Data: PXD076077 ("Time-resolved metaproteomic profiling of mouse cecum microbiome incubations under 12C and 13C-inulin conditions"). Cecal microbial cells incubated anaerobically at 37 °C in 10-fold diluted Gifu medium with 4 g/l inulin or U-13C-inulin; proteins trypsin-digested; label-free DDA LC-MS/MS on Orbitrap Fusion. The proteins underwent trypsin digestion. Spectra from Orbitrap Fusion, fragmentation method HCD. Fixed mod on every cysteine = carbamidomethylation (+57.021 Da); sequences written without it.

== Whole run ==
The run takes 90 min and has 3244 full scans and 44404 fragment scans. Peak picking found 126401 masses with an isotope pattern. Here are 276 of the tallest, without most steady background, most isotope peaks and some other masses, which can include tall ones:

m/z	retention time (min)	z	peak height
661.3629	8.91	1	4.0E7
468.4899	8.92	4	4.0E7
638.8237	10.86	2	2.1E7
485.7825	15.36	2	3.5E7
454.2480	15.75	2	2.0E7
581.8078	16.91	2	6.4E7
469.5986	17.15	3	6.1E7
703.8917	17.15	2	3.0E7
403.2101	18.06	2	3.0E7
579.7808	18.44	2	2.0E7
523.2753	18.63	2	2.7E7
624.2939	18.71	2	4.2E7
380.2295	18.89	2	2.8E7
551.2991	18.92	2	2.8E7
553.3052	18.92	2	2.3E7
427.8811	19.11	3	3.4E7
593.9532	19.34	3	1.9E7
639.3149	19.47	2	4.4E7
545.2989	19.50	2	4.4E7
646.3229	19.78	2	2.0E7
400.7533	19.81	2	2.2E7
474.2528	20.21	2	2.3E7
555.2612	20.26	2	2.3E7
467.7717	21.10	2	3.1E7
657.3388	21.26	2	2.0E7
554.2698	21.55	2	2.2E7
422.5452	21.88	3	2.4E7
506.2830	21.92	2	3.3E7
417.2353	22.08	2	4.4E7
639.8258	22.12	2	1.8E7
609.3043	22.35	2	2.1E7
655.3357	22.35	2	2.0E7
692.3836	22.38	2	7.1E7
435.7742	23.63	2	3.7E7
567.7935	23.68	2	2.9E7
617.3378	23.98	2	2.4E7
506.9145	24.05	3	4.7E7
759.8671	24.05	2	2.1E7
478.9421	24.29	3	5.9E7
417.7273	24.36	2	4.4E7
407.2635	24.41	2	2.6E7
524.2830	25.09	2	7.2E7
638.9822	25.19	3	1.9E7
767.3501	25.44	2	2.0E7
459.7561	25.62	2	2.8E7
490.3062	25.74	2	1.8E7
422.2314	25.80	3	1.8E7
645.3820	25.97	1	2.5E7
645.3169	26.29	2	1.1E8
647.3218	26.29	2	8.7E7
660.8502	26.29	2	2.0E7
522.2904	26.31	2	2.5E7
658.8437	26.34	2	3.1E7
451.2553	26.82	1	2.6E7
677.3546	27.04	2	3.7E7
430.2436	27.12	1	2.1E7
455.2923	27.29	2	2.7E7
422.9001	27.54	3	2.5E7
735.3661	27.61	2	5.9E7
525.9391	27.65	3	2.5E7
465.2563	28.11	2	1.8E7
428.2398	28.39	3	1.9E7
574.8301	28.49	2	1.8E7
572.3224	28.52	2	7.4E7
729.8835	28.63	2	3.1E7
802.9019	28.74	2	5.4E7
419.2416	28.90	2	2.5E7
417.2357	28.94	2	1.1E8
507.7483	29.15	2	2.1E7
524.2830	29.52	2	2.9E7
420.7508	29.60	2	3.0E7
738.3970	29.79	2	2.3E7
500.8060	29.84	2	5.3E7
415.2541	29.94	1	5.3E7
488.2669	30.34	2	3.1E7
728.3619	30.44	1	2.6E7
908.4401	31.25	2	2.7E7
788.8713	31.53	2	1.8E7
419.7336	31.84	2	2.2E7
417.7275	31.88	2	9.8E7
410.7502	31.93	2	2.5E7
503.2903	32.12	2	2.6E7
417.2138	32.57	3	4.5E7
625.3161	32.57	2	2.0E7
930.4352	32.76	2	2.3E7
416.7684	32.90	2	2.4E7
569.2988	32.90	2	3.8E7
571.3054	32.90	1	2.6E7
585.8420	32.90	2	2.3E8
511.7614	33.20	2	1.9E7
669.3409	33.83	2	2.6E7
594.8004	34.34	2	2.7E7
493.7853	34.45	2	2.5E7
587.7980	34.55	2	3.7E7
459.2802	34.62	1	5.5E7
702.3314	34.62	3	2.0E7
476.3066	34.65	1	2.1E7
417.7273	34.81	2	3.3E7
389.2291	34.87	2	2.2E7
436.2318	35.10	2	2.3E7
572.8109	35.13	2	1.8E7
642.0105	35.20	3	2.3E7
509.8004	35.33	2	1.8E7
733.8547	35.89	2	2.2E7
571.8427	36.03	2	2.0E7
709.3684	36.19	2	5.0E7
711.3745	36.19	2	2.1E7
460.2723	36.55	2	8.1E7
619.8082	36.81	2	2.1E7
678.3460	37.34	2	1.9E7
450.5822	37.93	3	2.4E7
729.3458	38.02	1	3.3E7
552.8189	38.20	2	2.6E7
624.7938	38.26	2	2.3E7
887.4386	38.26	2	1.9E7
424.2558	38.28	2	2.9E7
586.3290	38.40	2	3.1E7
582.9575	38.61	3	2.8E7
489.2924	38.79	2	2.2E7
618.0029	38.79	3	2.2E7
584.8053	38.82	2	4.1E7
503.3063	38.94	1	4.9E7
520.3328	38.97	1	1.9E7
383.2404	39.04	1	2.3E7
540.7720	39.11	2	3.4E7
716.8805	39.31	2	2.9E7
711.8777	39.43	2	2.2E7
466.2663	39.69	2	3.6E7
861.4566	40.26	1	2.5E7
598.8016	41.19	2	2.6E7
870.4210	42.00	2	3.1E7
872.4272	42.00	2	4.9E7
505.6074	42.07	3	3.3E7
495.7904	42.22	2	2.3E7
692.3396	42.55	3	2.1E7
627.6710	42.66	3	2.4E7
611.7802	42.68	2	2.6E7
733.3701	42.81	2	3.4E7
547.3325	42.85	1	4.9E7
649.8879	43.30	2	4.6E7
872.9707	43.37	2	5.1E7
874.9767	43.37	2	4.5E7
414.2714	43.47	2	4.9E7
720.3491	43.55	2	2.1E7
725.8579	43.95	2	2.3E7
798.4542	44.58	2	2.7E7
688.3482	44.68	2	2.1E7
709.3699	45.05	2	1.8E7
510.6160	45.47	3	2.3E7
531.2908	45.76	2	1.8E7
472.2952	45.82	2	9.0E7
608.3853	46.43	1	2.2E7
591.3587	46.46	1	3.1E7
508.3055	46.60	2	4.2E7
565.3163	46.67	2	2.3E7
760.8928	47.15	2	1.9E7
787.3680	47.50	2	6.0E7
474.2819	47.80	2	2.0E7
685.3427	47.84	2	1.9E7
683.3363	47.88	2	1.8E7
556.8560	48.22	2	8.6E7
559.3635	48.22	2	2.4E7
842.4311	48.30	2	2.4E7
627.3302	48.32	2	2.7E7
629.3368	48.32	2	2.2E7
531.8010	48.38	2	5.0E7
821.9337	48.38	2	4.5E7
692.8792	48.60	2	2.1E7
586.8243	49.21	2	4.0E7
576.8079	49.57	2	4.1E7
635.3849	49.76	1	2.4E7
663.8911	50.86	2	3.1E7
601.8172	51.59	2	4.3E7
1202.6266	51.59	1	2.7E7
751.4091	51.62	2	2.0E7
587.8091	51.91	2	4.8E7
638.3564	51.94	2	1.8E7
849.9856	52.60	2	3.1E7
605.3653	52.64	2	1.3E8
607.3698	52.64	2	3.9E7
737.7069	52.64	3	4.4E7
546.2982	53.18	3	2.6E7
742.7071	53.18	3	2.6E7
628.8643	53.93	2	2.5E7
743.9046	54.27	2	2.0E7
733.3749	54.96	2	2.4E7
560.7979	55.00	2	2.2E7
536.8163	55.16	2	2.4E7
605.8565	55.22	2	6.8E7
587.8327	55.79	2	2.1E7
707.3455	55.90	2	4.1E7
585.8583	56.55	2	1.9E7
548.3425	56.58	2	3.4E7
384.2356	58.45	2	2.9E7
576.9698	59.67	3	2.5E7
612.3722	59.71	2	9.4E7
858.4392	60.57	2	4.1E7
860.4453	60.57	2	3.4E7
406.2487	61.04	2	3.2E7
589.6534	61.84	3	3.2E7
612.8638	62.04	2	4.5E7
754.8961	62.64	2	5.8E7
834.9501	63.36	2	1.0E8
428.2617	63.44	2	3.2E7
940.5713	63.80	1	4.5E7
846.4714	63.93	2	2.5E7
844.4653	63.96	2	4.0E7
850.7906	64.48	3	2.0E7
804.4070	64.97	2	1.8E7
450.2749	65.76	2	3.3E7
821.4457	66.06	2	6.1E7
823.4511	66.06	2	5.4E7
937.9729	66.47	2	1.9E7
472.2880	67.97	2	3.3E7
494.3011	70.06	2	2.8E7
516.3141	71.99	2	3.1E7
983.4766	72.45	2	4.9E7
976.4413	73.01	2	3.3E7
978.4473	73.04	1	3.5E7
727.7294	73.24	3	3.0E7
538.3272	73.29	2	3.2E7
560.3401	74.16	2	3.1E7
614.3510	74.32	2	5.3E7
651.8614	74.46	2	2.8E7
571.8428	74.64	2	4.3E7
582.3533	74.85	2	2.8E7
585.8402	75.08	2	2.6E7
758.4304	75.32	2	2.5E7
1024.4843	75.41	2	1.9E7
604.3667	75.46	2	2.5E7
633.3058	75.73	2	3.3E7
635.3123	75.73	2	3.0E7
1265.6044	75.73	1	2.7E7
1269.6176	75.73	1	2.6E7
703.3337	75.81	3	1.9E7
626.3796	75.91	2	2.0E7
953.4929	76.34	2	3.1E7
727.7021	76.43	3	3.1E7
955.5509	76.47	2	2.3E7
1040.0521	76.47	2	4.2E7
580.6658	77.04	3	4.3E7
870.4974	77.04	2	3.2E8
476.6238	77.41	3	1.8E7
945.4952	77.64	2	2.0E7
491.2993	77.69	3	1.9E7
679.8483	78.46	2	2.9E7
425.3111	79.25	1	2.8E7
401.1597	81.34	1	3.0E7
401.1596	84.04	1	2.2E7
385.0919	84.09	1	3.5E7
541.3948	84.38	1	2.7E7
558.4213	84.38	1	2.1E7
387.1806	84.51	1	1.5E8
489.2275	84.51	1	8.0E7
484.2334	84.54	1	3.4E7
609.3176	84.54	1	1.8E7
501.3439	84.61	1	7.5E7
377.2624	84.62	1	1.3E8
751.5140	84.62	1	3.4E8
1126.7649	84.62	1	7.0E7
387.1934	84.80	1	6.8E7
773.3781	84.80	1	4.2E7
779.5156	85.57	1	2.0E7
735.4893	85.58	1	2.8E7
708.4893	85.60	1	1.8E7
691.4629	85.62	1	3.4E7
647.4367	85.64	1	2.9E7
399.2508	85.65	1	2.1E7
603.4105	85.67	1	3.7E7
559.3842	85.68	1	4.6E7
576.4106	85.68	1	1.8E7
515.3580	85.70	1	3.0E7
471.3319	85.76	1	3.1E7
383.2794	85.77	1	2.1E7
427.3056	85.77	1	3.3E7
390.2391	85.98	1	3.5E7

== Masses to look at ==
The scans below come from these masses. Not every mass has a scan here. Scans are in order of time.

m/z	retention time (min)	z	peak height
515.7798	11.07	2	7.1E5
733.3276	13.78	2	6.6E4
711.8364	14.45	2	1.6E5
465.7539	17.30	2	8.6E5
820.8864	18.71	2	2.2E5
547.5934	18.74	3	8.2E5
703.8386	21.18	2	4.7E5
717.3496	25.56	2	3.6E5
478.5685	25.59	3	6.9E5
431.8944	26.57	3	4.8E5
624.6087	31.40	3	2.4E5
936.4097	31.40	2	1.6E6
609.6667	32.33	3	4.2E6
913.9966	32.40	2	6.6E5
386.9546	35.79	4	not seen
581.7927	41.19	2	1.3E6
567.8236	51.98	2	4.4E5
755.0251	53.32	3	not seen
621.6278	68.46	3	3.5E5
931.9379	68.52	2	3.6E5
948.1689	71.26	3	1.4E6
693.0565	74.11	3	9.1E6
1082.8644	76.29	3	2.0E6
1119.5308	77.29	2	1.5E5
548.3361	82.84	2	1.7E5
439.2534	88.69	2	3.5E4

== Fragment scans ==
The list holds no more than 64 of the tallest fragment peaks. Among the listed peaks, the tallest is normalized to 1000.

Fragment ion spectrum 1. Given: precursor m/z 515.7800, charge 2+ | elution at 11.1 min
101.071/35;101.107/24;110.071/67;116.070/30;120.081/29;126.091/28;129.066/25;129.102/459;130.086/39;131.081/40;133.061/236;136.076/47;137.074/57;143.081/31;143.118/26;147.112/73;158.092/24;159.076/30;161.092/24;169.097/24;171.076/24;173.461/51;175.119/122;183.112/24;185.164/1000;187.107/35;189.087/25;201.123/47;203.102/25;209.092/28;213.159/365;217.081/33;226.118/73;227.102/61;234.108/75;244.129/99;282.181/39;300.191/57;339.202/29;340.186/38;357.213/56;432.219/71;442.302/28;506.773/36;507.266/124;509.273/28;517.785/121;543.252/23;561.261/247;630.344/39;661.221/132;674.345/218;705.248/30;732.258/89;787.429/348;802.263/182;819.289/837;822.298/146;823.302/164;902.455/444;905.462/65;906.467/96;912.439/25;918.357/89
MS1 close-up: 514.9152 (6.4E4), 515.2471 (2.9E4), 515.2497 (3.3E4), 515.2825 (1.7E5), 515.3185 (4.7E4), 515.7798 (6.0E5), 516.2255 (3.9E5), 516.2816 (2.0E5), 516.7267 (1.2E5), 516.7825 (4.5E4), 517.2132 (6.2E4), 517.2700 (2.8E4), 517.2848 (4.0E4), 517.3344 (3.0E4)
Fragment annotation:
101.071 immonium Q
101.107 a1
158.092 y1-17
175.119 y1
226.118 b2-18
227.102 b2-17
244.129 b2
339.202 b3-18
340.186 b3-17
357.213 b3
432.219 y3
506.773 precursor-18^2
507.266 precursor-17^2
543.252 y4-18
561.261 y4
674.345 y5
787.429 y6
902.455 y7
Proposed peptide: KDLIEQER
ID confidence: 0.99
Close rivals: none

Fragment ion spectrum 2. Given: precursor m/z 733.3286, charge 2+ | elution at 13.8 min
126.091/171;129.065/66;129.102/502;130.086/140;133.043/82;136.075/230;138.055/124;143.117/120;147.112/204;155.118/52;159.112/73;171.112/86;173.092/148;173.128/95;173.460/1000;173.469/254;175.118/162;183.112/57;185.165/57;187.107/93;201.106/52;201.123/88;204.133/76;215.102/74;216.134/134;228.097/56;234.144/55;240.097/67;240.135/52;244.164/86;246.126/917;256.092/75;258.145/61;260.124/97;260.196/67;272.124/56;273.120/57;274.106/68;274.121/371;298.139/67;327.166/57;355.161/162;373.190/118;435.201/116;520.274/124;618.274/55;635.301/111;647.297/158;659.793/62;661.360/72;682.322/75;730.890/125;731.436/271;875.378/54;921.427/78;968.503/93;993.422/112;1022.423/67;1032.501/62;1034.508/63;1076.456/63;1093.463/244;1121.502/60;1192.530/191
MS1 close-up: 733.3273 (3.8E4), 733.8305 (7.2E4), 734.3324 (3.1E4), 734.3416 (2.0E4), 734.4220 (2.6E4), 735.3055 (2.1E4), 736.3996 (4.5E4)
Fragment annotation:
129.102 y1-18
130.086 y1-17
133.043 a1
147.112 y1
216.134 y2-18
234.144 y2
246.126 a2
274.121 b2
373.190 b3
520.274 y5
618.274 y6-17
635.301 y6
875.378 y8-18
1022.423 y9
1093.463 y10
1192.530 y11
Proposed peptide: CIVAEEEN(+0.98)GQTSK
ID confidence: 0.98
Close rivals: none

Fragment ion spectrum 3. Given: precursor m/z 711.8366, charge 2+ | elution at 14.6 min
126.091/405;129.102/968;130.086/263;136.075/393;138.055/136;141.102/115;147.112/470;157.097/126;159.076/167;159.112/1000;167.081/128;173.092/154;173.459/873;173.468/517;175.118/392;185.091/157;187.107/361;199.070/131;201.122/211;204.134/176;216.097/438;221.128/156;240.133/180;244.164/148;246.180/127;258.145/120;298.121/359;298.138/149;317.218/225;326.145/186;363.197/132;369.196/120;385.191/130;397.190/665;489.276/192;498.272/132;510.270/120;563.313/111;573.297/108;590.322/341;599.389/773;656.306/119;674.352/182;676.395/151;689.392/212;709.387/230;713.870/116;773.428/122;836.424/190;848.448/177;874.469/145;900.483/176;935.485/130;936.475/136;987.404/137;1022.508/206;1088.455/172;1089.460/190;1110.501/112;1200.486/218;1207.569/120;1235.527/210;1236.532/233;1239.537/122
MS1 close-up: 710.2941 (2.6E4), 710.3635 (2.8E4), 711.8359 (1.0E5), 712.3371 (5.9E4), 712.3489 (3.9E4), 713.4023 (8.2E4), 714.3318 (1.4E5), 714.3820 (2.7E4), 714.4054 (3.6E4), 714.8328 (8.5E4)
Fragment annotation:
175.118 y1
199.070 b2-17
216.097 b2
489.276 y4
573.297 y5-17
590.322 y5
689.392 y6
836.424 y7
900.483 y8-64
1207.569 y10
Proposed peptide: TNNEQM(+15.99)VTSNLR
ID confidence: 0.90
Close rivals: none

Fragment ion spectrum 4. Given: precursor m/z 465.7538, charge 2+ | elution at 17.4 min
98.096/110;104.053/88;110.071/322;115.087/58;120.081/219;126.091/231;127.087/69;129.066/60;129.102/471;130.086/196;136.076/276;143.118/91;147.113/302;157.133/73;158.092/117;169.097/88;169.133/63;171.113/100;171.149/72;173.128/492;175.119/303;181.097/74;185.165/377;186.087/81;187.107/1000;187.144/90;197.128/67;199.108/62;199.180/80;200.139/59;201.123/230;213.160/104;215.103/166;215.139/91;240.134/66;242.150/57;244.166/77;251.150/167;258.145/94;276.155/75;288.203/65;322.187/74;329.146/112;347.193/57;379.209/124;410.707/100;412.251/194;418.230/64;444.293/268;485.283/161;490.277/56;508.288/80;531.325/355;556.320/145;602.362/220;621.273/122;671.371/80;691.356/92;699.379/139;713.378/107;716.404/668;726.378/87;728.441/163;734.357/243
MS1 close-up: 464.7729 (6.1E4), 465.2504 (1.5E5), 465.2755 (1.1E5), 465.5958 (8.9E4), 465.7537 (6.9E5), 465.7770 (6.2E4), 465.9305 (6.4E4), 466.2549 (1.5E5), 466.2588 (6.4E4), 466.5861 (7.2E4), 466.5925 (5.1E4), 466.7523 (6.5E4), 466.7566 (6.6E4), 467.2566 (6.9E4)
Fragment annotation:
158.092 y1-17
175.119 y1
187.107 a2
215.103 b2
288.203 y2
329.146 b3
444.293 y4
531.325 y5
602.362 y6
699.379 y7-17
716.404 y7
Proposed peptide: DVNASGVIR
ID confidence: 0.95
Close rivals: none

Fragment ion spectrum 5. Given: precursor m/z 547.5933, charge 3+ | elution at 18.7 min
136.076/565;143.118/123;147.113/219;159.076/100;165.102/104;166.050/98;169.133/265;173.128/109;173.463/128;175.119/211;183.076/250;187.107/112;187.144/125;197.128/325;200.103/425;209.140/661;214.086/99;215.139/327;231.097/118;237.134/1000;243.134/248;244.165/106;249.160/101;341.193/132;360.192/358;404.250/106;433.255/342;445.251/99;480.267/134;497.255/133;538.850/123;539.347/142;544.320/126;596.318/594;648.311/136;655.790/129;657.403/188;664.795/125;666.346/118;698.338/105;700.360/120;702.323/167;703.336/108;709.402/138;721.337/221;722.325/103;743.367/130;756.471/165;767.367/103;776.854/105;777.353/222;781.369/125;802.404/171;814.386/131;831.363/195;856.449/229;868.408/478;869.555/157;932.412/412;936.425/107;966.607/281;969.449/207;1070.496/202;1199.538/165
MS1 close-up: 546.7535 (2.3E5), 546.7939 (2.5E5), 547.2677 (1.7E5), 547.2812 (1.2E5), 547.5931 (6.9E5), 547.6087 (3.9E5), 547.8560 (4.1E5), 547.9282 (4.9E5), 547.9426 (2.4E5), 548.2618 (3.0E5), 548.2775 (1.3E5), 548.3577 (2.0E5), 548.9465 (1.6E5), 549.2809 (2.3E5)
Fragment annotation:
147.113 y1
183.076 b2-17
200.103 b2
404.250 y3
655.790 y11-18^2
664.795 y11^2
666.346 y5
721.337 y12^2
776.854 y13-17^2
781.369 y6
868.408 y7
969.449 y8
1070.496 y9
1199.538 y10
Proposed peptide: AQIEETTSDFDKEK
ID confidence: 0.99
Close rivals: none
Probable second peptide in the scan: HVPVYITEDM(+15.99)VGHK, charge 3, m/z 547.61; its peaks: b2 237.134, y3 341.193, b4 433.255, b5 596.318, y6 702.323, b6 709.402, y7 831.363, y8 932.412

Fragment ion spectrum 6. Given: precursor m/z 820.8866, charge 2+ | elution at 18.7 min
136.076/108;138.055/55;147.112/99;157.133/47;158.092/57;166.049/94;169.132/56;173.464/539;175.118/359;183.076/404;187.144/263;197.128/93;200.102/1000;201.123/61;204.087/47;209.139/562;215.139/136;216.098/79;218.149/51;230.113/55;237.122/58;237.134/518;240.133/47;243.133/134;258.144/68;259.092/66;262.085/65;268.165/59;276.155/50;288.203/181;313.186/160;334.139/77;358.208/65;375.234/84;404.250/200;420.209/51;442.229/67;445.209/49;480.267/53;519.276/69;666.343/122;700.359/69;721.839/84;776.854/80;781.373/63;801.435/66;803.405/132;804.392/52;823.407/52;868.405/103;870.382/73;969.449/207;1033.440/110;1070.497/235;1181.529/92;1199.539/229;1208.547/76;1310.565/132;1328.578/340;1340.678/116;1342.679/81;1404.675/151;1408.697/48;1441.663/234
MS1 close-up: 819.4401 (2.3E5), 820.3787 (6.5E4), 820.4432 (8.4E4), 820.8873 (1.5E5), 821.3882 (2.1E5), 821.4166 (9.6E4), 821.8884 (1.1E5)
The same neutral mass as scan 5, in a different charge state and at about the same time. Recurring here: that scan's y1, y3, y5, y6, y7, y8, y9 and y10.
Fragment annotation:
147.112 y1
183.076 b2-17
200.102 b2
215.139 internal IE-28
243.133 internal IE
258.144 y2-18
259.092 internal EE
276.155 y2
313.186 b3
404.250 y3
442.229 b4
519.276 y4
666.343 y5
776.854 y13-17^2
781.373 y6
868.405 y7
969.449 y8
1070.497 y9
1181.529 y10-18
1199.539 y10
1310.565 y11-18
1328.578 y11
1441.663 y12
Proposed peptide: AQIEETTSDFDKEK
ID confidence: 0.98
Close rivals: none

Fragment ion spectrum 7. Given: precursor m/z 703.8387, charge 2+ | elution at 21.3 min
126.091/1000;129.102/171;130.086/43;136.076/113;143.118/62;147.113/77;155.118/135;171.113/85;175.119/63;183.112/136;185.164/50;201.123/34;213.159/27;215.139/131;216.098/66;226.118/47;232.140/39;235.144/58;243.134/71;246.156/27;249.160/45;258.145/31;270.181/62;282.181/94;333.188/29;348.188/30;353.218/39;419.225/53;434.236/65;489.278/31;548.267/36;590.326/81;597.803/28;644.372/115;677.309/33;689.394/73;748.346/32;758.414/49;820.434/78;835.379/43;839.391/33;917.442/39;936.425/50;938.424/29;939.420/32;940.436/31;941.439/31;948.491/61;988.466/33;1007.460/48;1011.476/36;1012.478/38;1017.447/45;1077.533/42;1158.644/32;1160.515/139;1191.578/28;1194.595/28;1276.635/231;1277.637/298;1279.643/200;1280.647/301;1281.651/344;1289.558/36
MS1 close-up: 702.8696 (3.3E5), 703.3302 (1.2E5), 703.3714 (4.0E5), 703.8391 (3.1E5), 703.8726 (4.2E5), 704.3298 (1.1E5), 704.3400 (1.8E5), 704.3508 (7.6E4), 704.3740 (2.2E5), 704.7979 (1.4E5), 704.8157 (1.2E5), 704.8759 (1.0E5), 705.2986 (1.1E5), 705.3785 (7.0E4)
Compared with scan 3, the neutral mass is about 16.00 Da lighter. Recurring here: scan 3's b2, y1, y4, y5 and y6. Shifted by that mass: scan 3's y7 to 820.434, y10 to 1191.578.
Fragment annotation:
175.119 y1
216.098 b2
489.278 y4
590.326 y5
689.394 y6
820.434 y7
948.491 y8
1077.533 y9
1191.578 y10
Proposed peptide: TNNEQMVTSNLR
ID confidence: 0.90
Close rivals: none

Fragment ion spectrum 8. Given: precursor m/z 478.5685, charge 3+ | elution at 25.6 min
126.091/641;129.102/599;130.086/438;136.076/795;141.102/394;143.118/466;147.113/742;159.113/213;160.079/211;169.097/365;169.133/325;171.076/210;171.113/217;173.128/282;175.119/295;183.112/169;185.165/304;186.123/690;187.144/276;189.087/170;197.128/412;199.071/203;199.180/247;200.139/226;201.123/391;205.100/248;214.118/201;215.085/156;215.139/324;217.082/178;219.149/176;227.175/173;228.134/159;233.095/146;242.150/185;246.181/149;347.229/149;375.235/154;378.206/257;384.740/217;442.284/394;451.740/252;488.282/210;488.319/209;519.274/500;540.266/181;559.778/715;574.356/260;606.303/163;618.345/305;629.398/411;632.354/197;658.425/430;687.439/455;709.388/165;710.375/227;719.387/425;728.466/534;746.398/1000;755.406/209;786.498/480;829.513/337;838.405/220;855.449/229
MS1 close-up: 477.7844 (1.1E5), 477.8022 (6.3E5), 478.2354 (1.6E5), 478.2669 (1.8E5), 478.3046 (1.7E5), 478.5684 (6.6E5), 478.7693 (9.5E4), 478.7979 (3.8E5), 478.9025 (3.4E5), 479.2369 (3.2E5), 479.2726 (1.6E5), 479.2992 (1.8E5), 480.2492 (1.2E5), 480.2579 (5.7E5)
Fragment annotation:
129.102 y1-18
130.086 y1-17
147.113 y1
189.087 a2
199.071 b2-18
217.082 b2
246.181 y2
347.229 y3
378.206 y7^2
451.740 y8^2
519.274 y5
559.778 y10^2
618.345 y6
755.406 y7
Proposed peptide: ESVSEFHVGDTVK
ID confidence: 0.99
Close rivals: none

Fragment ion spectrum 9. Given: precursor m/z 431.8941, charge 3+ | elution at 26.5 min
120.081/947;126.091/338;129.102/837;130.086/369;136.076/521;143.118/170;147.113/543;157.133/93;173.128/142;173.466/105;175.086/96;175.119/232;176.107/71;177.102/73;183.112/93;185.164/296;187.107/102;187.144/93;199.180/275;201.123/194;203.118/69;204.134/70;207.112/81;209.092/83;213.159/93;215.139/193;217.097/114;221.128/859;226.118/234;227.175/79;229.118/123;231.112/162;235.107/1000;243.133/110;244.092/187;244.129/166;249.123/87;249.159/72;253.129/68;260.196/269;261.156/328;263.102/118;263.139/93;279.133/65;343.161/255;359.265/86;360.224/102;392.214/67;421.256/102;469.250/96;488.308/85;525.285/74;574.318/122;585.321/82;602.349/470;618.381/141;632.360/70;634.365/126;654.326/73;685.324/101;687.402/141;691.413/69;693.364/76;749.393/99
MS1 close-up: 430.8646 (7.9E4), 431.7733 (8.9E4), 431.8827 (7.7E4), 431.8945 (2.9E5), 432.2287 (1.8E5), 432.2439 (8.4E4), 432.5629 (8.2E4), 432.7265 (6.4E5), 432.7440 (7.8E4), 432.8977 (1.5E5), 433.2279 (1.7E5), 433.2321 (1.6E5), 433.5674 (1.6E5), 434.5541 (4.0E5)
Fragment annotation:
120.081 immonium F
129.102 y1-18
130.086 y1-17
147.113 y1
221.128 a2
231.112 b2-18
244.129 y2-17
249.123 b2
261.156 y2
360.224 y3
574.318 y5
687.402 y6
Proposed peptide: TFDDKLDVVNK
ID confidence: 0.99
Close rivals: none

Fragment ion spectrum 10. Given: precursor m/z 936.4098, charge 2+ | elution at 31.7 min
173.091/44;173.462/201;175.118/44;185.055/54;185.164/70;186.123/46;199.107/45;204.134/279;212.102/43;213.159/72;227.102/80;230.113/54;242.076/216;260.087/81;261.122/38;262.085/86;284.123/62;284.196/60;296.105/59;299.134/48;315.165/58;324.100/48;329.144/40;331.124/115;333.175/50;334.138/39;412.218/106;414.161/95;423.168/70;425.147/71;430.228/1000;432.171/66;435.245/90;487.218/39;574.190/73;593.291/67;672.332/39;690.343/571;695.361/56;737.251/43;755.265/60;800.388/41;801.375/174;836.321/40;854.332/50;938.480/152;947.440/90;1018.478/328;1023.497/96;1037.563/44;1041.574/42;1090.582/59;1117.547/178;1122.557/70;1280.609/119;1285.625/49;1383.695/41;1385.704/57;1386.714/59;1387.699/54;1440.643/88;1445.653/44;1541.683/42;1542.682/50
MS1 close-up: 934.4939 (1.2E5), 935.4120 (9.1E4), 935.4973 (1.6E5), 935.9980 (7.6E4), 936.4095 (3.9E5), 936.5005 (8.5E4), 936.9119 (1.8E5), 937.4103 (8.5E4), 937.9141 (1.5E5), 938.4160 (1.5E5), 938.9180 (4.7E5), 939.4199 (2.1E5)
Fragment annotation:
173.091 internal AT
185.055 b2-18
186.123 y2-18
199.107 internal PE-28
204.134 y2
212.102 internal GAT-18
227.102 internal PE
230.113 internal GAT
242.076 b3-18
260.087 b3
261.122 internal PY
262.085 internal TC
284.123 internal PEG
296.105 internal CY-28
315.165 y3-18
324.100 internal CY
329.144 internal AEQ
331.124 b4
333.175 y3
412.218 y4-18
414.161 b5-18
423.168 internal CYV
425.147 internal TCY
430.228 y4
432.171 b5
487.218 internal PYPE
574.190 b6-18
593.291 y5
672.332 y6-18
690.343 y6
737.251 b7-18
755.265 b7
800.388 y7-18
801.375 y7-17
836.321 b8-18
854.332 b8
947.440 y8
1018.478 y9
1117.547 y10
1280.609 y11
1440.643 y12
1541.683 y13
1542.682 y13 iso1
Proposed peptide: DSGATCYVAEQPYPEGK
ID confidence: 0.99
Close rivals: none

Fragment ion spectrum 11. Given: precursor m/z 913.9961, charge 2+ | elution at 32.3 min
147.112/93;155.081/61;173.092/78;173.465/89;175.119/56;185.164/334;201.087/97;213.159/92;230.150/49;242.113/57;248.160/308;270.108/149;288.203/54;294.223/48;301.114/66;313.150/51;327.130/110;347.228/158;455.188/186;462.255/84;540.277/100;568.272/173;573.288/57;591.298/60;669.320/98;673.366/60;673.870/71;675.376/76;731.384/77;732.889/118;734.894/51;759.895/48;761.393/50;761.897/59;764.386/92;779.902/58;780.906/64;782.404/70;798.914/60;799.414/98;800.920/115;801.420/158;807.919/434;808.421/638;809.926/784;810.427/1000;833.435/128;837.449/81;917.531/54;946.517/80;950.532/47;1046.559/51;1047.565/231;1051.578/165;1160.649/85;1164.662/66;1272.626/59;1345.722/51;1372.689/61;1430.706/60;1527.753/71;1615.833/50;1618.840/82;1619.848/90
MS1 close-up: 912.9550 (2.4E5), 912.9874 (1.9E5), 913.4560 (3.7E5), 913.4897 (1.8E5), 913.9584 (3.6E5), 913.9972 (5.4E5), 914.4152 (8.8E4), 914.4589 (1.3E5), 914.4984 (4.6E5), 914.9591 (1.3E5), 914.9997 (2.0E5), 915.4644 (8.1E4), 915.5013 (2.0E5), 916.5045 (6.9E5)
Fragment annotation:
147.112 y1
185.164 a2
213.159 b2
230.150 y2-18
248.160 y2
270.108 internal PGD
301.114 internal DGQ
327.130 internal PGDG
347.228 y3
455.188 internal PGDGQ
462.255 y4
568.272 internal PGDGQI
573.288 y5-18
591.298 y5
673.366 y12^2
673.870 y12^2 iso1
798.914 y15-18^2
799.414 y15-18^2 iso1
807.919 y15^2
808.421 y15^2 iso1
833.435 y7
946.517 y8
1047.565 y9
1160.649 y10
1345.722 y12
Proposed peptide: LVPGDGQITINKEDVTK
ID confidence: 0.99
Close rivals: none

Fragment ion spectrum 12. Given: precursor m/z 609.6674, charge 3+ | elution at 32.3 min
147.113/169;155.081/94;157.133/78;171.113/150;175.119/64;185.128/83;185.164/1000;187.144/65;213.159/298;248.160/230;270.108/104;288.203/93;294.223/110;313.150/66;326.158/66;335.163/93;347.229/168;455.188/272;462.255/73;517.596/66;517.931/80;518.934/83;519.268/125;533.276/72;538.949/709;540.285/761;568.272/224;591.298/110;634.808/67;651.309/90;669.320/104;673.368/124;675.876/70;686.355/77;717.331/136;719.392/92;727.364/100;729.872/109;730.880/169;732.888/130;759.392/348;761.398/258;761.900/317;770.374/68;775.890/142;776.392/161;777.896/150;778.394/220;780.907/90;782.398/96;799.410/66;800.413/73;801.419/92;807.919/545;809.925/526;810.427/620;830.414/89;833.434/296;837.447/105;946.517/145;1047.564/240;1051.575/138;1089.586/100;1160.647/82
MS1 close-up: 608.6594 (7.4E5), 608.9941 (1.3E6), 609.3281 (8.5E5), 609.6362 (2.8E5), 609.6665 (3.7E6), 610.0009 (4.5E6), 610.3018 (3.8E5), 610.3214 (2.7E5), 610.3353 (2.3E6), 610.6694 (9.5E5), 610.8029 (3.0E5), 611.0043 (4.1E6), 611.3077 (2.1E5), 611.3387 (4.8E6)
The same neutral mass as scan 11, at another charge and at about the same time. Recurring here: scan 11's y4, y5, y7, y8, y9, y10, y12^2 and y15^2.
Fragment annotation:
147.113 y1
185.164 a2
213.159 b2
248.160 y2
270.108 internal PGD
347.229 y3
455.188 internal PGDGQ
462.255 y4
538.949 y15^3
568.272 internal PGDGQI
591.298 y5
673.368 y12^2
719.392 y6
730.880 y13^2
759.392 y14^2
799.410 y15-17^2
807.919 y15^2
833.434 y7
946.517 y8
1047.564 y9
1160.647 y10
Proposed peptide: LVPGDGQITINKEDVTK
ID confidence: 0.99
Close rivals: none

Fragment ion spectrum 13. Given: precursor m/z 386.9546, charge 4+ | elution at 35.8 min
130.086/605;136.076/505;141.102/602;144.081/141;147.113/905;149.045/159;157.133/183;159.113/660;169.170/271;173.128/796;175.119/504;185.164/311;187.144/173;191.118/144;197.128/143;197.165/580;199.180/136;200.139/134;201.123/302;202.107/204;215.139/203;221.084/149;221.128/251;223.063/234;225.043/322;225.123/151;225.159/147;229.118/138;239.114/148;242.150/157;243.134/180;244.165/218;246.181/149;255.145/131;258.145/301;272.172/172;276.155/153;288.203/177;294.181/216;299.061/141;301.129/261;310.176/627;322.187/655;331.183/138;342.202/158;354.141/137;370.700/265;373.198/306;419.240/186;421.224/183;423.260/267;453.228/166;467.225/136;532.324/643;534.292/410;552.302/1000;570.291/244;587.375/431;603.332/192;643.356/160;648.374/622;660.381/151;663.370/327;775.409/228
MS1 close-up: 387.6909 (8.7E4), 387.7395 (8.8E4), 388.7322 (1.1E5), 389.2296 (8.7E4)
Fragment annotation:
130.086 y1-17
147.113 y1
200.139 b2
258.145 y2-18
276.155 y2
370.700 y6^2
421.224 y7^2
603.332 y5
Proposed peptide: AKFDELTHDLVEK
ID confidence: 0.90
Close rivals: none

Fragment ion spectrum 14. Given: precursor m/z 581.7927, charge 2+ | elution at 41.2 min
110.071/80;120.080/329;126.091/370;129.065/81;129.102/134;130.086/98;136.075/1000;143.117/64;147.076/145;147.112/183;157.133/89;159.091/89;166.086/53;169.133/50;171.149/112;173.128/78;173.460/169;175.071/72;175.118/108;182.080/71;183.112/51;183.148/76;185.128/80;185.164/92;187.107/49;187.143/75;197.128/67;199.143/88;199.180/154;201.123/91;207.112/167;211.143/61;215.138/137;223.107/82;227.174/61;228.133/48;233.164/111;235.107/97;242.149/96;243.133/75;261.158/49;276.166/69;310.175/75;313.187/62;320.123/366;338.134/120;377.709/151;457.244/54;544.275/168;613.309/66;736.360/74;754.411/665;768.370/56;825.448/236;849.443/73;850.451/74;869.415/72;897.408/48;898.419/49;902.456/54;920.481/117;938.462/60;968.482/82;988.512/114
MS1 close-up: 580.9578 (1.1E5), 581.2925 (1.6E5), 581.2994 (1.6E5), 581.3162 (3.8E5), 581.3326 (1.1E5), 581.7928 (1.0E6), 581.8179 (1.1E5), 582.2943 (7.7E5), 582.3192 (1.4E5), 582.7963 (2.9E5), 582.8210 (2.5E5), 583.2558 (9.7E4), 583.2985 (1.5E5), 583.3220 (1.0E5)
Fragment annotation:
120.080 immonium F
129.102 y1-18
130.086 y1-17
136.075 immonium Y
147.076 a2
147.112 y1
173.128 internal IS-28
175.071 b2
183.112 internal IS-18
183.148 internal PI-28
201.123 internal IS
207.112 internal YA-28
211.143 internal PI
235.107 internal YA
310.175 y2
320.123 b3-18
338.134 b3
377.709 y6^2
457.244 y3
544.275 y4
754.411 y6
825.448 y7
988.512 y8
Proposed peptide: SSYAPISFYK
ID confidence: 0.99
Close rivals: none
Probable second peptide in the scan: AGIALNDNFVK, charge 2, m/z 581.32; its peaks: b2 129.065, b3 242.149, b4 313.187, y6 736.360, y7 849.443, y8 920.481

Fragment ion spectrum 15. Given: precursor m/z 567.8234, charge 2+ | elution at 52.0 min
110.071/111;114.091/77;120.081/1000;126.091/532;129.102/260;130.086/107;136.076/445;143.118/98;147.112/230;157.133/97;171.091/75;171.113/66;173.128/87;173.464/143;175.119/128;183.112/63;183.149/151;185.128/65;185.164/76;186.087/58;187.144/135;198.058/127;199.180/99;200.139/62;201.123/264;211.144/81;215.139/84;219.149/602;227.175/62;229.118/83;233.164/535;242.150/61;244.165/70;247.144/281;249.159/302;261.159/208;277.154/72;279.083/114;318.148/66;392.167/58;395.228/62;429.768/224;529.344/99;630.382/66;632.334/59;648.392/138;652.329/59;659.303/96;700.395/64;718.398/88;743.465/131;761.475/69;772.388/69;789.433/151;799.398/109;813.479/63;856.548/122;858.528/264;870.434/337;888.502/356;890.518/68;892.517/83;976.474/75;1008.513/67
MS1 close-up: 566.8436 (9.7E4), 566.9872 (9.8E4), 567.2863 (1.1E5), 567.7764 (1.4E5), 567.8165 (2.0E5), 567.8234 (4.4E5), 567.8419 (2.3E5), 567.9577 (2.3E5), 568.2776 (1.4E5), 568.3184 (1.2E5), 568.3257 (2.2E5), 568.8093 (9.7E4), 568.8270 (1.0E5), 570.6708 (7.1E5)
Fragment annotation:
120.081 immonium F
129.102 y1-18
130.086 y1-17
147.112 y1
219.149 a2
247.144 b2
718.398 y6
789.433 y7
888.502 y8
Proposed peptide: FVVATDLLEK
ID confidence: 0.90
Close rivals: none

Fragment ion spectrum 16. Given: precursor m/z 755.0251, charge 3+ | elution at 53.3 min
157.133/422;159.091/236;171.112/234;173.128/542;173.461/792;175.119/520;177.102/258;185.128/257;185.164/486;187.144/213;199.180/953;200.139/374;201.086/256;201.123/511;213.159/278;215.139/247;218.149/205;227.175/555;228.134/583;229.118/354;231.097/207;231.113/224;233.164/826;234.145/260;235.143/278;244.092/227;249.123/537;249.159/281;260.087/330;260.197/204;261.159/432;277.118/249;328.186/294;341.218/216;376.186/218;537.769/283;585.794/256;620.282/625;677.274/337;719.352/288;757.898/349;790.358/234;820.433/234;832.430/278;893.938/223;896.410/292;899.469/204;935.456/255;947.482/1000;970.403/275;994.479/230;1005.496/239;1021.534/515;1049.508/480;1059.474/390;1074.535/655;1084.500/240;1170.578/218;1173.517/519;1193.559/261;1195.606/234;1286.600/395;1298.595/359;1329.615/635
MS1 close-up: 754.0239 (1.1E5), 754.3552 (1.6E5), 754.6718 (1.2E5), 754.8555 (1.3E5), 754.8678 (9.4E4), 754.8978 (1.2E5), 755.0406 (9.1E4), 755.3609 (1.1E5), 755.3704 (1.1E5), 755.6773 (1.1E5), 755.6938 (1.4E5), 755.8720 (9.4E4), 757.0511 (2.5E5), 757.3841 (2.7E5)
Fragment annotation:
175.119 y1
249.123 a2
277.118 b2
677.274 y5
790.358 y6
893.938 y15^2
1329.615 y11
Proposed peptide: EFAETEVKPLAEEIDEEER
ID confidence: 0.90
Close rivals: none

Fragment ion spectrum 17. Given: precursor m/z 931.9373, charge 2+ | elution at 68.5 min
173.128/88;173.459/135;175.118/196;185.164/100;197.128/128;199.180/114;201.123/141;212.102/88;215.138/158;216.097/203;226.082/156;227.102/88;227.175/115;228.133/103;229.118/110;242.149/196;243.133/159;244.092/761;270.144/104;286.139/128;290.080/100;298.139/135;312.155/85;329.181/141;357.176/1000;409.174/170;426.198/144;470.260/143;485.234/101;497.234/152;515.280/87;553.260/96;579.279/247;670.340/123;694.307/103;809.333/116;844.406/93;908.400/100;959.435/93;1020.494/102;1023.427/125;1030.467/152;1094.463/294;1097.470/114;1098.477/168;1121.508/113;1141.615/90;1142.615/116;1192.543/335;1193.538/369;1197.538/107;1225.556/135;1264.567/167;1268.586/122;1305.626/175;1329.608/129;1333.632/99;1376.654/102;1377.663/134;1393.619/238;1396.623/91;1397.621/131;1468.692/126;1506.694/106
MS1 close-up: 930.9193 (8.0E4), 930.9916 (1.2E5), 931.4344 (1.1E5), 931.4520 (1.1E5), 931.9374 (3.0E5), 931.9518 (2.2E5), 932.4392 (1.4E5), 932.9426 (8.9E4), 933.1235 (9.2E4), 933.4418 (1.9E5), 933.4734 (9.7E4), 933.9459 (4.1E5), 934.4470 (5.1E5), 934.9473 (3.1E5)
Fragment annotation:
199.180 internal LI-28
215.138 internal EL-28
216.097 a2
226.082 b2-18
227.175 internal LI
242.149 internal AVA
243.133 internal EL
244.092 b2
286.139 internal VAD
329.181 a3
357.176 b3
409.174 y3
470.260 b4
515.280 y5-64
579.279 y5
670.340 b6
694.307 y6
809.333 y7
844.406 y8-64
908.400 y8
959.435 y9-64
1023.427 y9
1030.467 y10-64
1094.463 y10
1193.538 y11
1264.567 y12
1329.608 y13-64
1393.619 y13
1506.694 y14
Proposed peptide: NELIEAVADVDDGIM(+15.99)DK
ID confidence: 0.99
Close rivals: none

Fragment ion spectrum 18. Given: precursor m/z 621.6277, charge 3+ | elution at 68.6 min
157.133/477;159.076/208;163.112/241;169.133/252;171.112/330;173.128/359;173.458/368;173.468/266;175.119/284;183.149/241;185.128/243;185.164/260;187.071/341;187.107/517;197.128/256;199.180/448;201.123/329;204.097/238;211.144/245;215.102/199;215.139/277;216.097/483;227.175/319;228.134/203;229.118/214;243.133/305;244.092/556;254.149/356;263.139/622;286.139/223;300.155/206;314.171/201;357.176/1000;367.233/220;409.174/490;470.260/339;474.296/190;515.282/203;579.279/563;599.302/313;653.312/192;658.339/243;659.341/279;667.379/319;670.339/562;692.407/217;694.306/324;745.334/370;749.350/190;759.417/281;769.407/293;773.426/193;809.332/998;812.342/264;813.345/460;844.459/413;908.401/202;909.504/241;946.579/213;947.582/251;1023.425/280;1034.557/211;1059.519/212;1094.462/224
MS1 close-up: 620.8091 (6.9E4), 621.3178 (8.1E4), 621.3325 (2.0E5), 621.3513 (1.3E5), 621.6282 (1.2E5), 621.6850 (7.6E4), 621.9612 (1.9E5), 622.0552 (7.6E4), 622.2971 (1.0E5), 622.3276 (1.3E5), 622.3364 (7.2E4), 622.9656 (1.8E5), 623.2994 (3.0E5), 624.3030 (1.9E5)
Same neutral mass as scan 17, in a different charge state and at about the same time. The peaks in common include scan 17's b6, y3, y5, y6, y7, y8, y9 and y10.
Fragment annotation:
216.097 a2
244.092 b2
286.139 internal VAD
300.155 internal EAV
314.171 internal IEA
357.176 b3
409.174 y3
470.260 b4
515.282 y5-64
579.279 y5
599.302 b5
653.312 b6-17
670.339 b6
694.306 y6
745.334 y14-17^2
769.407 b7
809.332 y7
908.401 y8
1023.425 y9
1094.462 y10
Proposed peptide: NELIEAVADVDDGIM(+15.99)DK
ID confidence: 0.99
Close rivals: none

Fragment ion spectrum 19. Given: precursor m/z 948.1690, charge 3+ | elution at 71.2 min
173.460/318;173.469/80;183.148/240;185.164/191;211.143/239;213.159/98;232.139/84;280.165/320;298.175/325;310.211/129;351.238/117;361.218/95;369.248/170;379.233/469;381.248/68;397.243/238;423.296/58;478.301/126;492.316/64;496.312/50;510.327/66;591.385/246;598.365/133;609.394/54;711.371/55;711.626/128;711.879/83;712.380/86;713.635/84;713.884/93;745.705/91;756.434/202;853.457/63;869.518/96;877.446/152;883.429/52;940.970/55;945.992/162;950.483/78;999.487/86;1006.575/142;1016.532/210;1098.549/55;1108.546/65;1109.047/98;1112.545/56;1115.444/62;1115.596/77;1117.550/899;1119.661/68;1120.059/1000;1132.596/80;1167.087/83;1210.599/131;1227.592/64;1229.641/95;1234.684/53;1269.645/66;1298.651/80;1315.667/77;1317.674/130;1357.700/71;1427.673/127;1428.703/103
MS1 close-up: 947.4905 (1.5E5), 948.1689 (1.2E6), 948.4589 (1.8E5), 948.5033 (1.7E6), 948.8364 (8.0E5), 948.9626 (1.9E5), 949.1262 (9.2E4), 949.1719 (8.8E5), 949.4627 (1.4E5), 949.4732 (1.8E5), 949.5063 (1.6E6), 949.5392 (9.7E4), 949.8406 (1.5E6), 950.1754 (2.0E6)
Fragment annotation:
185.164 a2
213.159 b2
232.139 y2
280.165 internal PLS-18
298.175 internal PLS
310.211 b3
397.243 internal PLSV
423.296 b4
492.316 b5-18
510.327 b5
591.385 b6-18
598.365 y6
609.394 b6
756.434 y8
869.518 y9
877.446 y25^3
945.992 y18^2
1006.575 y10
1108.546 y21-18^2
1109.047 y21-17^2
1117.550 y21^2
1119.661 y11
1167.087 y22^2
1210.599 y23^2
1234.684 y12
1315.667 y25^2
Proposed peptide: VLPLSVPMDGEYGLHDIHIGTPAVVGR
ID confidence: 0.50
Close rivals: VLPLSVPMDGEYGLHDLHIGTPAVVGR (0.50)
These differ only by I and L, which have the same mass.
Probable second peptide in the scan: GNPTVEAEVYTELGGFGR, charge 2, m/z 948.46; its peaks: y9 999.487, y10 1098.549, y11 1227.592, y13 1427.673

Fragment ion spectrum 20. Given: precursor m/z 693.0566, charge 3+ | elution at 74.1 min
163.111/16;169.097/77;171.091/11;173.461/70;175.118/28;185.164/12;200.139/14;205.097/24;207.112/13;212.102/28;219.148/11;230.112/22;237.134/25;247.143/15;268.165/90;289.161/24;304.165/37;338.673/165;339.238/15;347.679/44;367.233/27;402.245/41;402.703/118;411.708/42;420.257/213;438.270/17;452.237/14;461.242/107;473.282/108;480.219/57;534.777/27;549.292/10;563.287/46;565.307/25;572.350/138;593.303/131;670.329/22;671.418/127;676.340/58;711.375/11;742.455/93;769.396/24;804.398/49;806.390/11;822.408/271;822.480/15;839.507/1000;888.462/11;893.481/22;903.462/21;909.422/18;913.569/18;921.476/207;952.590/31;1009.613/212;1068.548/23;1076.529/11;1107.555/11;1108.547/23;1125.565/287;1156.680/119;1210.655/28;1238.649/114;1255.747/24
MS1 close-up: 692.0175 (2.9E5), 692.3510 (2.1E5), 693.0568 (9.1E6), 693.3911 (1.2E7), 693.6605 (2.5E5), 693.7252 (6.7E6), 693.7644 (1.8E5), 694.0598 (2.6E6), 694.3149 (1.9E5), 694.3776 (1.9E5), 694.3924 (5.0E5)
Fragment annotation: nothing assigned
Proposed peptide: no peptide assigned

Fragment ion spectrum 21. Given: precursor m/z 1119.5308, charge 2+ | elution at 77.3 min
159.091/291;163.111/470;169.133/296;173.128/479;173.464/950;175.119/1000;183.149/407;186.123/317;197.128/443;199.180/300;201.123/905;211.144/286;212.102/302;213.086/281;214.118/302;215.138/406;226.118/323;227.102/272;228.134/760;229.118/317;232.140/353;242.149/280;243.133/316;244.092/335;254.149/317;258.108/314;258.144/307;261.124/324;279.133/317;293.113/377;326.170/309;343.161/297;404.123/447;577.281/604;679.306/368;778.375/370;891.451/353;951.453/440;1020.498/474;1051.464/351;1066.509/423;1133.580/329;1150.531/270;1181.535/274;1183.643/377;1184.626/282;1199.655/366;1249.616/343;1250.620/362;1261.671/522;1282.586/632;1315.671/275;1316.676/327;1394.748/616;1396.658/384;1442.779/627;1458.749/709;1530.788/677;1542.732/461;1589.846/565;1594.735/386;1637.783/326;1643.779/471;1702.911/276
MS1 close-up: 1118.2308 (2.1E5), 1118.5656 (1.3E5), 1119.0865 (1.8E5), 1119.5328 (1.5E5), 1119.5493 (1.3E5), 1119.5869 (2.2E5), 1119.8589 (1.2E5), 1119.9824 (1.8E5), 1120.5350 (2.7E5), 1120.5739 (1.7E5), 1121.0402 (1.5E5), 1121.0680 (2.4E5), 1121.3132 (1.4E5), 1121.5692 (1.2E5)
Fragment annotation:
173.128 a2
175.119 y1
201.123 b2
1051.464 y9
1150.531 y10
Proposed peptide: TVMEALNTDLVCDAINTAMR
ID confidence: 0.90
Close rivals: none

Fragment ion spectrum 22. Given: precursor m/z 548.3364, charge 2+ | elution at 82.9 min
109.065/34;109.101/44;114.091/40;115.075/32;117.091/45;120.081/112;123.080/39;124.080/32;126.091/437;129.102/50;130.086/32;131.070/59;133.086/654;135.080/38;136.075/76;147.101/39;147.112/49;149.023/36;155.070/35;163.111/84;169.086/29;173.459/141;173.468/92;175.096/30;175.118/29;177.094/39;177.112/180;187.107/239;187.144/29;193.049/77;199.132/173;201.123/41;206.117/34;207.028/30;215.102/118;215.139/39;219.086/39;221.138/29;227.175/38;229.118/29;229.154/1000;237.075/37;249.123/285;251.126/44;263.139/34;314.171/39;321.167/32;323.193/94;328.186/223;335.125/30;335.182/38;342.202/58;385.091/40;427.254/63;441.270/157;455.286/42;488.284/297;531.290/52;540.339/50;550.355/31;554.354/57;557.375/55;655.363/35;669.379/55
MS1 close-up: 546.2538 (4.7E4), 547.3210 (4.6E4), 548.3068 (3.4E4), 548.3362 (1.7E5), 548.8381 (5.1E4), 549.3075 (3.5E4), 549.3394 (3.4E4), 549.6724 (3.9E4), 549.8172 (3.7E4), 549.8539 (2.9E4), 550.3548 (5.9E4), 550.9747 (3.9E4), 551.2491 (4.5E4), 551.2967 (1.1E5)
Fragment annotation:
114.091 y1-18
187.107 a2
215.102 b2
229.154 y2
314.171 internal DVV
328.186 b3
342.202 internal LLD
427.254 internal LDVV
441.270 b4
455.286 internal LLLD
554.354 b5
669.379 b6
Proposed peptide: DVLLLDVVPL
ID confidence: 0.99
Close rivals: none

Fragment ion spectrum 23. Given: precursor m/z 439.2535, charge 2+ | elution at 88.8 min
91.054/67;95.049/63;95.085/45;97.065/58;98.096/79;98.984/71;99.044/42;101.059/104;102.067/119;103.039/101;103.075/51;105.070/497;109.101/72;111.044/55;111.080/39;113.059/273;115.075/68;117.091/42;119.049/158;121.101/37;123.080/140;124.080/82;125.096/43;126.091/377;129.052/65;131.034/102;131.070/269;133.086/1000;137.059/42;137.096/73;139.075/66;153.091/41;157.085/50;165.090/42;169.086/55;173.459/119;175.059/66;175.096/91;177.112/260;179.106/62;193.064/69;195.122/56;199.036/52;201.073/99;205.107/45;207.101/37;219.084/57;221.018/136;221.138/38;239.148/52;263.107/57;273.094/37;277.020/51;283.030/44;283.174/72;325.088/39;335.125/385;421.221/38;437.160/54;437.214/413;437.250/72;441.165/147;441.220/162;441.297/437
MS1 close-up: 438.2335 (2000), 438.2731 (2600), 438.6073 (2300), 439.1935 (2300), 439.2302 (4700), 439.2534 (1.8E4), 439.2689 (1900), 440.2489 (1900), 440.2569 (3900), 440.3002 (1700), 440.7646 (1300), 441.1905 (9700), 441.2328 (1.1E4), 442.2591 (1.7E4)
Fragment annotation: nothing assigned
Proposed peptide: unassigned

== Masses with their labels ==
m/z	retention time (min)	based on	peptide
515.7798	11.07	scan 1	KDLIEQER
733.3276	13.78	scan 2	CIVAEEEN(+0.98)GQTSK
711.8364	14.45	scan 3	TNNEQM(+15.99)VTSNLR
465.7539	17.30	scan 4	DVNASGVIR
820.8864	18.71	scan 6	AQIEETTSDFDKEK
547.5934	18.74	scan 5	AQIEETTSDFDKEK
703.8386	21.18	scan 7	TNNEQMVTSNLR
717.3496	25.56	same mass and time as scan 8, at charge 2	ESVSEFHVGDTVK
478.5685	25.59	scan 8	ESVSEFHVGDTVK
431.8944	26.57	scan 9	TFDDKLDVVNK
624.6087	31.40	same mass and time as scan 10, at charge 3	DSGATCYVAEQPYPEGK
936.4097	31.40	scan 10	DSGATCYVAEQPYPEGK
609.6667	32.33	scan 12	LVPGDGQITINKEDVTK
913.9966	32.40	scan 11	LVPGDGQITINKEDVTK
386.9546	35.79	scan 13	AKFDELTHDLVEK
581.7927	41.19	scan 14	SSYAPISFYK
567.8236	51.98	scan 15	FVVATDLLEK
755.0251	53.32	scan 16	EFAETEVKPLAEEIDEEER
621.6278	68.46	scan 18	NELIEAVADVDDGIM(+15.99)DK
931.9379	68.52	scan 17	NELIEAVADVDDGIM(+15.99)DK
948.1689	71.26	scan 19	VLPLSVPMDGEYGLHDIHIGTPAVVGR (I or L uncertain)
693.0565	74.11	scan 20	unassigned
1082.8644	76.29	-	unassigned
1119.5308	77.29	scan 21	TVMEALNTDLVCDAINTAMR
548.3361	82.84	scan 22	DVLLLDVVPL
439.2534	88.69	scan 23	unassigned